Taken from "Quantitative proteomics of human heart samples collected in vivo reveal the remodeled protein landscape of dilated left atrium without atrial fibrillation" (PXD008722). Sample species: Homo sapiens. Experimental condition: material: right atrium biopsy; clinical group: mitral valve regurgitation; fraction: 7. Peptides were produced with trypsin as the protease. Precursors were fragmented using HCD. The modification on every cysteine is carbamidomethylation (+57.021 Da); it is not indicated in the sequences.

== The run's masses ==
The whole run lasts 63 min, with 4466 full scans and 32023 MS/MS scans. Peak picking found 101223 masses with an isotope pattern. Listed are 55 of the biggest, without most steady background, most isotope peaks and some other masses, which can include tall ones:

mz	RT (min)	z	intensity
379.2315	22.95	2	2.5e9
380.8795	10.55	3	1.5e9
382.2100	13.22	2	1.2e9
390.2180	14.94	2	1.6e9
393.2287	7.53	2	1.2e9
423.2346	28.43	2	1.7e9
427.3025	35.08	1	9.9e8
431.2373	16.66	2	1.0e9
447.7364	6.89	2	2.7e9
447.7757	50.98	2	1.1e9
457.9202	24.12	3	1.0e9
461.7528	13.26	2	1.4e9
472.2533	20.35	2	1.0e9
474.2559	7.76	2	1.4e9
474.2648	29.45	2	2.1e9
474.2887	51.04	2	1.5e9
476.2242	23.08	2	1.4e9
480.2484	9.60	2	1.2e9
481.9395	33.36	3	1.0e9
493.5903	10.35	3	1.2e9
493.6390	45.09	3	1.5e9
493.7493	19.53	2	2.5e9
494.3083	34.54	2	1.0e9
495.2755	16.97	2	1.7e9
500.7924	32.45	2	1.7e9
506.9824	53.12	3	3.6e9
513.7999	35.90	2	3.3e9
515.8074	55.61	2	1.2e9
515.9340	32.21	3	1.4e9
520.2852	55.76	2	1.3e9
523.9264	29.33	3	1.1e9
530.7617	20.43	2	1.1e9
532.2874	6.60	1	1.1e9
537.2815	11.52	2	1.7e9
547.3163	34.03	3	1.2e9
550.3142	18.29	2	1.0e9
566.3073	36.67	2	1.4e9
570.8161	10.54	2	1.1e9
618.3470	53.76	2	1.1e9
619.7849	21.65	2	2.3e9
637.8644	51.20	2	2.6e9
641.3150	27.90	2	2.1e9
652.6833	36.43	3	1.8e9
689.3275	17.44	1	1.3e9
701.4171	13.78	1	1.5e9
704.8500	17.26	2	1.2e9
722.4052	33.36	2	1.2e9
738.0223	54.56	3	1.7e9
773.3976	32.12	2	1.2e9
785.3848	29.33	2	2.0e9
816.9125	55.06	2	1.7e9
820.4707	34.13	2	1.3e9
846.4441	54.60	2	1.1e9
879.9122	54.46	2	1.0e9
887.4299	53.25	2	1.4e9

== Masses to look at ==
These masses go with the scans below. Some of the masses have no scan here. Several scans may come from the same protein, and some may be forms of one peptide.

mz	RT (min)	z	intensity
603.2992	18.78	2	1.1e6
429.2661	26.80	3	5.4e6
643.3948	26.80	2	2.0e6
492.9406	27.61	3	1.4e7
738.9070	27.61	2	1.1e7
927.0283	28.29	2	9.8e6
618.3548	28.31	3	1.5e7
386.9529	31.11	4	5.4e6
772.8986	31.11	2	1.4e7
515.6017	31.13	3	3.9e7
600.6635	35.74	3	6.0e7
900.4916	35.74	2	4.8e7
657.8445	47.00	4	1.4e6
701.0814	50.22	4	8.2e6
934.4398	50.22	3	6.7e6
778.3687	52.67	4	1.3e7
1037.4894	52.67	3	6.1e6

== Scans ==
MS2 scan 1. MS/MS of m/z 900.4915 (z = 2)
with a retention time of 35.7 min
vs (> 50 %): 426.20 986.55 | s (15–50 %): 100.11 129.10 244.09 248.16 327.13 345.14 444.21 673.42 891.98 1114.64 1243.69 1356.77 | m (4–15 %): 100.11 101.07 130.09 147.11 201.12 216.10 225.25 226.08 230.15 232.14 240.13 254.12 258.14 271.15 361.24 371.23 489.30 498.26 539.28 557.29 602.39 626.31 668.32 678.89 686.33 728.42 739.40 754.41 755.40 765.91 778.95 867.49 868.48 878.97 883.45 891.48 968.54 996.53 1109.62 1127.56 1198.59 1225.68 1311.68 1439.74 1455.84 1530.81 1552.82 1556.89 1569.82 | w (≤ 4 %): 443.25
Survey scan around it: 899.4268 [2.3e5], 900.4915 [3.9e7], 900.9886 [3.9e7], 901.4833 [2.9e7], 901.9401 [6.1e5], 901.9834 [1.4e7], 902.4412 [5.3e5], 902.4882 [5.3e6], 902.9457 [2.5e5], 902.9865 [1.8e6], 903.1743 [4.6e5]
Proposed peptide: NETVIEKPTDALQITK (99%)
From: Titin (TTN, Q8WZ42)
Fragment matches: y1 147.11, y2 248.16, y3 361.24, y4 489.30, y5 602.39, y6 673.42, y9 986.55, y10 1114.64, y11 1243.69, y12 1356.77, y12 2+ 678.89, y13 1455.84, y13 2+ 728.42, y14 1556.89, y14 2+ 778.95, b2 244.09, b3 345.14, b4 444.21, b5 557.29, b6 686.33, b10 1127.56, b11 1198.59, b12 1311.68, b13 1439.74, b14 1552.82, y1-H2O 129.10, y1-NH3 130.09, y2-H2O 230.15, y9-H2O 968.54, y11-H2O 1225.68, b2-H2O 226.08, b3-H2O 327.13, b4-H2O 426.20, b5-H2O 539.28, b6-H2O 668.32, b9-NH3 2+ 498.26, a2 216.10, precursor-H2O 2+ 891.48, precursor-NH3 2+ 891.98, internal-TV 201.12, internal-EK-H2O 240.13, internal-EK 258.14, internal-IEK 371.23, internal-ETVI 443.25, Imm-Q 101.07

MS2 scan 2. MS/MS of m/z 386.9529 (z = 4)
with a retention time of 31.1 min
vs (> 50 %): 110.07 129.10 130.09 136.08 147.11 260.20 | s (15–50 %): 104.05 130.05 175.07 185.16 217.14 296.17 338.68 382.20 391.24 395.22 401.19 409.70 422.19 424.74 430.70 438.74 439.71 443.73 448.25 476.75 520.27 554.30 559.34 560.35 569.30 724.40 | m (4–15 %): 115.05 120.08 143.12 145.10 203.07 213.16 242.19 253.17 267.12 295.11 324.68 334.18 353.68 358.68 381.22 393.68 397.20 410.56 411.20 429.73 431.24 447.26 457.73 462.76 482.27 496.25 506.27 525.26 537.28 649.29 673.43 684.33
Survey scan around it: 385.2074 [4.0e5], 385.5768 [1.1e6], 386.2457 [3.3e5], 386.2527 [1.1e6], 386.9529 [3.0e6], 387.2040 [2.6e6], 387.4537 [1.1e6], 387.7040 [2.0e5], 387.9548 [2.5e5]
Proposed peptide: DSLRPDHGLYMIK (99%)
From: Titin (TTN, Q8WZ42)
Fragment matches: y1 147.11, y2 260.20, y3 391.24, y4 554.30, y6 724.40, y7 2+ 431.24, y9 2+ 537.28, y10 3+ 410.56, y11 3+ 448.25, b2 203.07, b5 569.30, b6 684.33, b7 2+ 411.20, b8 2+ 439.71, b9 2+ 496.25, y1-H2O 129.10, y1-NH3 130.09, y2-H2O 242.19, b8-H2O 2+ 430.70, a2 175.07, internal-YM-CO 267.12, internal-YM 295.11, internal-GLY 334.18, internal-LRPD 482.27, Imm-M 104.05, Imm-H 110.07, Imm-Y 136.08

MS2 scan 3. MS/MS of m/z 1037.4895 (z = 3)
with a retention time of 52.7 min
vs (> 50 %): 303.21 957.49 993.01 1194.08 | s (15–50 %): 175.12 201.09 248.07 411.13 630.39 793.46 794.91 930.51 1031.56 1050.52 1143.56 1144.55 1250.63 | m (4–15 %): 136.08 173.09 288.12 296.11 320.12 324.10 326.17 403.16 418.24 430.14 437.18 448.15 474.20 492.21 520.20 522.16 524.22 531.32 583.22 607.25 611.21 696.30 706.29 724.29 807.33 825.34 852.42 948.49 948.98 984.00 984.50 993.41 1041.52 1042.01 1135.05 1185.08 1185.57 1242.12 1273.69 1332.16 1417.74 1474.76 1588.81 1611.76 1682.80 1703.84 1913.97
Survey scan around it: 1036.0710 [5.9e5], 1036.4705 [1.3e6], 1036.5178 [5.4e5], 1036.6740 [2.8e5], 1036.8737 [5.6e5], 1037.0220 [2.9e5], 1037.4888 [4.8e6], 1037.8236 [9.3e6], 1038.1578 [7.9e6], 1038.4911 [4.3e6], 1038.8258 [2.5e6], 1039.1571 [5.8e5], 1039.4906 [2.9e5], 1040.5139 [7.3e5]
Proposed peptide: AESCYLTWDAPLDNGGSEITHYVIDKR (99%)
From: Titin (TTN, Q8WZ42)
Fragment matches: y1 175.12, y2 303.21, y3 418.24, y4 531.32, y5 630.39, y6 793.46, y7 930.51, y8 1031.56, y10 1273.69, y12 1417.74, y13 1474.76, y14 1588.81, y14 2+ 794.91, y15 1703.84, y15 2+ 852.42, y17 1913.97, y17 2+ 957.49, y18 2+ 993.01, y19 2+ 1050.52, y20 2+ 1143.56, y21 2+ 1194.08, y22 2+ 1250.63, y23 2+ 1332.16, b2 201.09, b3 288.12, b4 448.15, b5 611.21, b6 724.29, b7 825.34, y17-H2O 2+ 948.49, y17-NH3 2+ 948.98, y18-H2O 2+ 984.00, y18-NH3 2+ 984.50, y19-H2O 2+ 1041.52, y19-NH3 2+ 1042.01, y20-NH3 2+ 1135.05, y21-H2O 2+ 1185.08, y21-NH3 2+ 1185.57, y22-NH3 2+ 1242.12, b4-H2O 430.14, b6-H2O 706.29, b7-H2O 807.33, b8-H2O 993.41, a2 173.09, a5 583.22, a6 696.30, internal-SC 248.07, internal-CY-CO 296.11, internal-CY 324.10, internal-PLD 326.17, internal-TWD 403.16, internal-SCY 411.13, internal-CYL 437.18, internal-TWDA 474.20, internal-SCYL 524.22, Imm-Y 136.08

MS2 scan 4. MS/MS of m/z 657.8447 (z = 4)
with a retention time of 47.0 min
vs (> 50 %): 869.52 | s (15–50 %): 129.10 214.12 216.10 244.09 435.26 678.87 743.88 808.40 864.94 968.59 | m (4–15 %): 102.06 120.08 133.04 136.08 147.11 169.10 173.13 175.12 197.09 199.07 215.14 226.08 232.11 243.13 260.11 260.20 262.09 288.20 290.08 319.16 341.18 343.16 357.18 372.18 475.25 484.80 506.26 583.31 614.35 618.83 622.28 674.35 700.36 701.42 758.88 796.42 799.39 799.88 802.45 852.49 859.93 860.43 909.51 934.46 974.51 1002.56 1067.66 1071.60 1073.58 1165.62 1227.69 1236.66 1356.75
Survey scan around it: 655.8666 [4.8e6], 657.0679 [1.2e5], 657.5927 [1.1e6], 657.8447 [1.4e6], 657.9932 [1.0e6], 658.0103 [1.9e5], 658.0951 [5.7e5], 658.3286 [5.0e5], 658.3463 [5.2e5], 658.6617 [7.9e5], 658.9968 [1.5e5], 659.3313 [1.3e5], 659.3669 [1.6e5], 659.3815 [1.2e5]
Proposed peptide: VNEPDKLITTCECVVPNLKELR picked at isotope +1 (99%)
From: Titin (TTN, Q8WZ42)
Fragment matches: y1 175.12, y2 288.20, y7 869.52, y7 2+ 435.26, y8 968.59, y8 2+ 484.80, y9 1067.66, y10 1227.69, y10 2+ 614.35, y11 2+ 678.87, y12 2+ 758.88, y12 3+ 506.26, y14 2+ 859.93, b2 214.12, b3 343.16, b7 796.42, b8 909.51, y7-NH3 852.49, b2-NH3 197.09, internal-IT 215.14, internal-NE-CO 216.10, internal-NE-H2O 226.08, internal-CV-CO 232.11, internal-EL 243.13, internal-NE 244.09, internal-CV 260.11, internal-TC 262.09, internal-CE 290.08, internal-PDK 341.18, Imm-E 102.06, Imm-C(cam) 133.04, y14 2+ isotope 860.43

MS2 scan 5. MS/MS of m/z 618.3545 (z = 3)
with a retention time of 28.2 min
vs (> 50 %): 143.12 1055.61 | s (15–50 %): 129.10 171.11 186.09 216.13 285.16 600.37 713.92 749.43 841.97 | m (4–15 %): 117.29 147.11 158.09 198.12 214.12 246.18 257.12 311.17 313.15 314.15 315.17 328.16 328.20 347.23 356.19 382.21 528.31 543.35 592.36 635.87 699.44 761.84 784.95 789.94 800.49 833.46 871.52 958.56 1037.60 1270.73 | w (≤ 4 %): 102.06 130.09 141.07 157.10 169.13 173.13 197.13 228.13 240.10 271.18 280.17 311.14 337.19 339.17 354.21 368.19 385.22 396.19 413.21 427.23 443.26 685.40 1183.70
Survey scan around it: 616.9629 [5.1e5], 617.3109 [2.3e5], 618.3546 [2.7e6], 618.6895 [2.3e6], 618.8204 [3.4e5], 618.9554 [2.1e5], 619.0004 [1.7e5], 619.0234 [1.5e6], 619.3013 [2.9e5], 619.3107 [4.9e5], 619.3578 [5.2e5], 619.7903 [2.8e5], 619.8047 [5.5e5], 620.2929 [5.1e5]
Proposed peptide: AVNAAGVSKPSATVGPVTVK (99%)
From: Titin (TTN, Q8WZ42)
Fragment matches: y1 147.11, y2 246.18, y3 347.23, y5 543.35, y6 600.37, y7 699.44, y8 800.49, y9 871.52, y10 958.56, y11 1055.61, y11 2+ 528.31, y12 1183.70, y12 2+ 592.36, y13 1270.73, y13 2+ 635.87, y14 2+ 685.40, y15 2+ 713.92, y16 2+ 749.43, y17 2+ 784.95, y18 2+ 841.97, b2 171.11, b3 285.16, b4 356.19, b5 427.23, y1-H2O 129.10, y1-NH3 130.09, y11-H2O 1037.60, y18-NH3 2+ 833.46, b4-NH3 339.17, a2 143.12, a4 328.20, internal-GV 157.10, internal-NA-CO 158.09, internal-PV-CO 169.13, internal-NA 186.09, internal-PV 197.13, internal-SK-H2O 198.12, internal-VN 214.12, internal-SK 216.13, internal-AGV 228.13, internal-NAA 257.12, internal-NAAG 314.15, internal-AGVS 315.17

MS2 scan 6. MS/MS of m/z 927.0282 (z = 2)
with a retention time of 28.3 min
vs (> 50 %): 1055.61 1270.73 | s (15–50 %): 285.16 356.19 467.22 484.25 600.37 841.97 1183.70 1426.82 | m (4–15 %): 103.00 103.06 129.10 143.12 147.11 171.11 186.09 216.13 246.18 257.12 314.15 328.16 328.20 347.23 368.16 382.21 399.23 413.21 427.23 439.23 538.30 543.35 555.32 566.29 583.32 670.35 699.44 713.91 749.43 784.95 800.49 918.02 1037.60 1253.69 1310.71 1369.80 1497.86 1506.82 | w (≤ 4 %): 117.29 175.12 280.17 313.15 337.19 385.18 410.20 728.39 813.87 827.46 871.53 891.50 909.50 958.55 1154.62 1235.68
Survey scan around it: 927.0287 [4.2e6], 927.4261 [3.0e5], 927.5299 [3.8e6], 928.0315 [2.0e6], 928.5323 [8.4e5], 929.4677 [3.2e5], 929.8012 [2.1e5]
Same neutral mass as scan 5, at another charge and at about the same time. The peaks in common include that scan's y10, y11, y12, y13, y15 2+, y16 2+, y17 2+ and y18 2+.
Proposed peptide: AVNAAGVSKPSATVGPVTVK (99%)
From: Titin (TTN, Q8WZ42)
Fragment matches: y1 147.11, y2 246.18, y3 347.23, y5 543.35, y6 600.37, y7 699.44, y8 800.49, y9 871.53, y10 958.55, y11 1055.61, y12 1183.70, y13 1270.73, y14 1369.80, y15 1426.82, y15 2+ 713.91, y16 1497.86, y16 2+ 749.43, y17 2+ 784.95, y18 2+ 841.97, b2 171.11, b3 285.16, b4 356.19, b5 427.23, b6 484.25, b7 583.32, b8 670.35, b13 1154.62, b14 1253.69, b15 1310.71, b17 1506.82, y1-H2O 129.10, y11-H2O 1037.60, b5-NH3 410.20, b6-NH3 467.22, b7-NH3 566.29, b14-H2O 1235.68, a2 143.12, a4 328.20, a5 399.23, a7 555.32, precursor-H2O 2+ 918.02, internal-NA 186.09, internal-SK 216.13, internal-NAA 257.12, internal-NAAG 314.15

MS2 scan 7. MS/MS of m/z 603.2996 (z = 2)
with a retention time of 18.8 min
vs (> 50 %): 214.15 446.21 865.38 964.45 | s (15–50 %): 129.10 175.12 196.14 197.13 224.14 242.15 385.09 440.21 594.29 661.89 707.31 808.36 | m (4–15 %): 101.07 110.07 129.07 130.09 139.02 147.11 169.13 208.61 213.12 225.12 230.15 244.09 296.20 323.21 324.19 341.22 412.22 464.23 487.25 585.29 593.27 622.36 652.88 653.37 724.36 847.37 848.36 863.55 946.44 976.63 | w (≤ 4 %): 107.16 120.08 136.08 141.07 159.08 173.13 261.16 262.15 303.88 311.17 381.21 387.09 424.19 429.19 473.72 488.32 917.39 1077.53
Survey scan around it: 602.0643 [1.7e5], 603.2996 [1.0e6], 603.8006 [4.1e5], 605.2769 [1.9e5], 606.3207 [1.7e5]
Proposed peptide: QLVGTNEW(+15.99)SR (90%)
From: Titin (TTN, Q8WZ42)
Fragment matches: y1 175.12, y2 262.15, y3 464.23, y4 593.27, y5 707.31, y6 808.36, y7 865.38, y8 964.45, y9 1077.53, b2 242.15, b3 341.22, y3-H2O 446.21, y7-H2O 847.37, y7-NH3 848.36, y7-H2O 2+ 424.19, y8-H2O 946.44, y8-H2O 2+ 473.72, b2-H2O 224.14, b2-NH3 225.12, b3-H2O 323.21, b3-NH3 324.19, b4-NH3 381.21, b7-H2O 724.36, a1 101.07, a2 214.15, precursor-H2O 2+ 594.29, internal-GT-H2O 141.07, internal-GT 159.08, internal-NE 244.09

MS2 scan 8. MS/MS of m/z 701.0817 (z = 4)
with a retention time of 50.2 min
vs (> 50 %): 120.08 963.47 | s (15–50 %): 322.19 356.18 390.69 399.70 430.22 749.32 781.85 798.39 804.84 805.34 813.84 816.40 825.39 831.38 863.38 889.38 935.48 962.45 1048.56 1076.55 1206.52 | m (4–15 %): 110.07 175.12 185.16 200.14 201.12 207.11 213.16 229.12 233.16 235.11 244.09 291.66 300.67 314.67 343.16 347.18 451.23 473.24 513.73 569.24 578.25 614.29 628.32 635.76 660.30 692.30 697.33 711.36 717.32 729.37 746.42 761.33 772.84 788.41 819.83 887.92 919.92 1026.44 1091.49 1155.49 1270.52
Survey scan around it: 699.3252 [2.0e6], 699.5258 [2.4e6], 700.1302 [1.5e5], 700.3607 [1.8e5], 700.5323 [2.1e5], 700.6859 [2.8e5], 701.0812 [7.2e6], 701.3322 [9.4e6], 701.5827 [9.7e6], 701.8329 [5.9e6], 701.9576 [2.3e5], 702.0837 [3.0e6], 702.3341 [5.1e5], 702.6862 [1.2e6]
Proposed peptide: RLCPTTSFLVENLDEHQM(+15.99)YEFR (99%)
From: Titin (TTN, Q8WZ42)
Fragment matches: y1 175.12, y2 322.19, y3 451.23, y4 614.29, y5 761.33, y6 889.38, y7 1026.44, y7 2+ 513.73, y8 1155.49, y8 2+ 578.25, y9 1270.52, y9 2+ 635.76, y10 2+ 692.30, y11 2+ 749.32, y12 2+ 813.84, y13 2+ 863.38, y14 2+ 919.92, b3 430.22, b5 628.32, b5 2+ 314.67, b6 729.37, b7 816.40, b8 963.47, b9 1076.55, y5-CH4SO 697.33, y6-CH4SO 825.39, y7-CH4SO 962.45, y8-CH4SO 1091.49, y8-H2O 2+ 569.24, y9-CH4SO 1206.52, y10-CH4SO 2+ 660.30, y11-CH4SO 2+ 717.32, y12-CH4SO 2+ 781.85, y12-H2O 2+ 804.84, y12-NH3 2+ 805.34, y13-CH4SO 2+ 831.38, y14-CH4SO 2+ 887.92, b6-H2O 711.36, b6-H2O 2+ 356.18, b7-H2O 798.39, b7-H2O 2+ 399.70, b8-H2O 2+ 473.24, a7 788.41, a8 935.48, a9 1048.56, internal-LV-CO 185.16, internal-VE-CO 201.12, internal-SF-CO 207.11, internal-LV 213.16, internal-VE 229.12, internal-SF 235.11, internal-EN 244.09, internal-VEN 343.16, Imm-H 110.07, Imm-F 120.08

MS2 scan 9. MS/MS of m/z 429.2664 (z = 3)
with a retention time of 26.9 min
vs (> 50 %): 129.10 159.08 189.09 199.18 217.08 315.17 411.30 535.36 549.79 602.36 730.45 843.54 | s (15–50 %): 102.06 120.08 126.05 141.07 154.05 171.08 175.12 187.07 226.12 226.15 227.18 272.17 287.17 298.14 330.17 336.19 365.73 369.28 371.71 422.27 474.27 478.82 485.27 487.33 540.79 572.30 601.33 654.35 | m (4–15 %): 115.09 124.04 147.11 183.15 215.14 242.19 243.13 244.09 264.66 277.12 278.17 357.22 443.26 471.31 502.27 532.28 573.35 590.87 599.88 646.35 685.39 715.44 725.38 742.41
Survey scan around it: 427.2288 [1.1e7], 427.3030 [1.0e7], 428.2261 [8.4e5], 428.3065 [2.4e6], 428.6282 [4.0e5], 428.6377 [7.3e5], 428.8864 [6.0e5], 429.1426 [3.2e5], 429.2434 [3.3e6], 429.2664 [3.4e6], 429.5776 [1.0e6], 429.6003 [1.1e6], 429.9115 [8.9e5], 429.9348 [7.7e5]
Proposed peptide: SELIIKDALRK (99%)
From: Titin (TTN, Q8WZ42)
Fragment matches: y1 147.11, y4 487.33, y5 602.36, y6 730.45, y6 2+ 365.73, y7 843.54, y7 2+ 422.27, y8 2+ 478.82, y9 2+ 535.36, y10 2+ 599.88, b2 217.08, b3 330.17, y1-H2O 129.10, y6-NH3 2+ 357.22, y10-H2O 2+ 590.87, a2 189.09, internal-KDA 315.17, Imm-E 102.06

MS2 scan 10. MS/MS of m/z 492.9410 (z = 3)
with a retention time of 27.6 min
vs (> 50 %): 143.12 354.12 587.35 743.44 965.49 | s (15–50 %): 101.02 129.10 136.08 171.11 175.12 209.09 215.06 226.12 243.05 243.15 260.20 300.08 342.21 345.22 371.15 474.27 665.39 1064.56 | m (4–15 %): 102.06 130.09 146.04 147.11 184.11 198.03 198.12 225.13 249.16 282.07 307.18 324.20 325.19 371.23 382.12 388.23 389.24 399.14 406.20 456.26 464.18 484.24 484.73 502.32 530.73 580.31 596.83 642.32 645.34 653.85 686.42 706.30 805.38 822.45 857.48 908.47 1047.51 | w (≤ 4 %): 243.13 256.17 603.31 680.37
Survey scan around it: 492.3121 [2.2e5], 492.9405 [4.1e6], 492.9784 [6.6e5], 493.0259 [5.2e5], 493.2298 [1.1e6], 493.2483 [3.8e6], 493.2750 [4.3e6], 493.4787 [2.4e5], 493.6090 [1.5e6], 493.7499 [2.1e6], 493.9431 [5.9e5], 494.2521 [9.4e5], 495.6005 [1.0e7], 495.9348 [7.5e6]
Proposed peptide: AVNKVGGGEYIELK (99%)
From: Titin (TTN, Q8WZ42)
Fragment matches: y1 147.11, y2 260.20, y3 389.24, y4 502.32, y5 665.39, y8 908.47, y9 965.49, y10 1064.56, y11 2+ 596.83, y12 2+ 653.85, b2 171.11, y1-H2O 129.10, y1-NH3 130.09, y3-H2O 371.23, y12-NH3 2+ 645.34, b4-H2O 2+ 198.12, a2 143.12, internal-VNK 342.21, internal-EYI 406.20, Imm-E 102.06, Imm-Y 136.08

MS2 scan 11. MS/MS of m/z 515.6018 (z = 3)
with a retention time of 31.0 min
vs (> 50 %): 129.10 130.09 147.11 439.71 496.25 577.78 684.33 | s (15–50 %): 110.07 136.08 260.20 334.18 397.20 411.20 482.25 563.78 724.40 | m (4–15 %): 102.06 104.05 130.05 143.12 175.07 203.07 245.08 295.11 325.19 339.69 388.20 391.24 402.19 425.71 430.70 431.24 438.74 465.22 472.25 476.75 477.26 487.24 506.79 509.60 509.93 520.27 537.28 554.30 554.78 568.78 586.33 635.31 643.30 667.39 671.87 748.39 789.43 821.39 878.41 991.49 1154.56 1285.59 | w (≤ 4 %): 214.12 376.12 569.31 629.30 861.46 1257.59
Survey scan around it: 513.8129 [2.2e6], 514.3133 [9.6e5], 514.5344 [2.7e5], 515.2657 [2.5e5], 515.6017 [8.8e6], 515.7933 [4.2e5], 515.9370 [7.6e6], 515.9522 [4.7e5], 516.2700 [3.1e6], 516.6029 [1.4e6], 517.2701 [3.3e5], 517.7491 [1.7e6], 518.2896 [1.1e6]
Same neutral mass as scan 2, in a different charge state and at about the same time. Shared peaks include scan 2's b9 2+, y1, y2, y3, y4, y6, y7 2+ and y9 2+.
Proposed peptide: DSLRPDHGLYMIK (99%)
From: Titin (TTN, Q8WZ42)
Fragment matches: y1 147.11, y2 260.20, y3 391.24, y4 554.30, y6 724.40, y7 861.46, y7 2+ 431.24, y9 2+ 537.28, y11 2+ 671.87, y12 3+ 477.26, b2 203.07, b4 472.25, b5 569.31, b6 684.33, b7 821.39, b7 2+ 411.20, b8 878.41, b8 2+ 439.71, b9 991.49, b9 2+ 496.25, b10 1154.56, b10 2+ 577.78, b11 1285.59, b11 2+ 643.30, y1-H2O 129.10, y1-NH3 130.09, b7-H2O 2+ 402.19, b8-H2O 2+ 430.70, b9-H2O 2+ 487.24, b10-H2O 2+ 568.78, a2 175.07, precursor-H2O 3+ 509.60, internal-YM 295.11, internal-GLY 334.18, internal-GLYM 465.22, Imm-M 104.05, Imm-H 110.07, Imm-Y 136.08, precursor-H2O 3+ isotope 509.93

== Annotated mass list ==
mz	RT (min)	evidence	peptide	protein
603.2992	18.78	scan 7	QLVGTNEW(+15.99)SR	TTN
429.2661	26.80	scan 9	SELIIKDALRK	TTN
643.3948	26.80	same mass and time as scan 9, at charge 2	SELIIKDALRK	TTN
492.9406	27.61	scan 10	AVNKVGGGEYIELK	TTN
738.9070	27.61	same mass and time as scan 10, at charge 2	AVNKVGGGEYIELK	TTN
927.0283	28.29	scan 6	AVNAAGVSKPSATVGPVTVK	TTN
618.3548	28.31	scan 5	AVNAAGVSKPSATVGPVTVK	TTN
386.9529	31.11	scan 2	DSLRPDHGLYMIK	TTN
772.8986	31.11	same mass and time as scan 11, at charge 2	DSLRPDHGLYMIK	TTN
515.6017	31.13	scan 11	DSLRPDHGLYMIK	TTN
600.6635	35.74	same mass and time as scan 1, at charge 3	NETVIEKPTDALQITK	TTN
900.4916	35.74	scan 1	NETVIEKPTDALQITK	TTN
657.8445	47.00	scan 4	VNEPDKLITTCECVVPNLKELR picked at isotope +1	TTN
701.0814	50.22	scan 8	RLCPTTSFLVENLDEHQM(+15.99)YEFR	TTN
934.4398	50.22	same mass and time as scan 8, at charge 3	RLCPTTSFLVENLDEHQM(+15.99)YEFR	TTN
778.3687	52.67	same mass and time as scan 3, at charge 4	AESCYLTWDAPLDNGGSEITHYVIDKR	TTN
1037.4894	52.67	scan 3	AESCYLTWDAPLDNGGSEITHYVIDKR	TTN

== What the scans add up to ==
- Scans 1, 2, 3, 4, 5, 6, 7, 8, 9, 10 and 11: 9 peptides of Titin (TTN, Q8WZ42). These scans cover residues 15482-15495, 15697-15709, 15968-15977, 16086-16096, 16274-16295, 16362-16377, 16438-16464, 16681-16702 and 17020-17039 of its 34350 residues.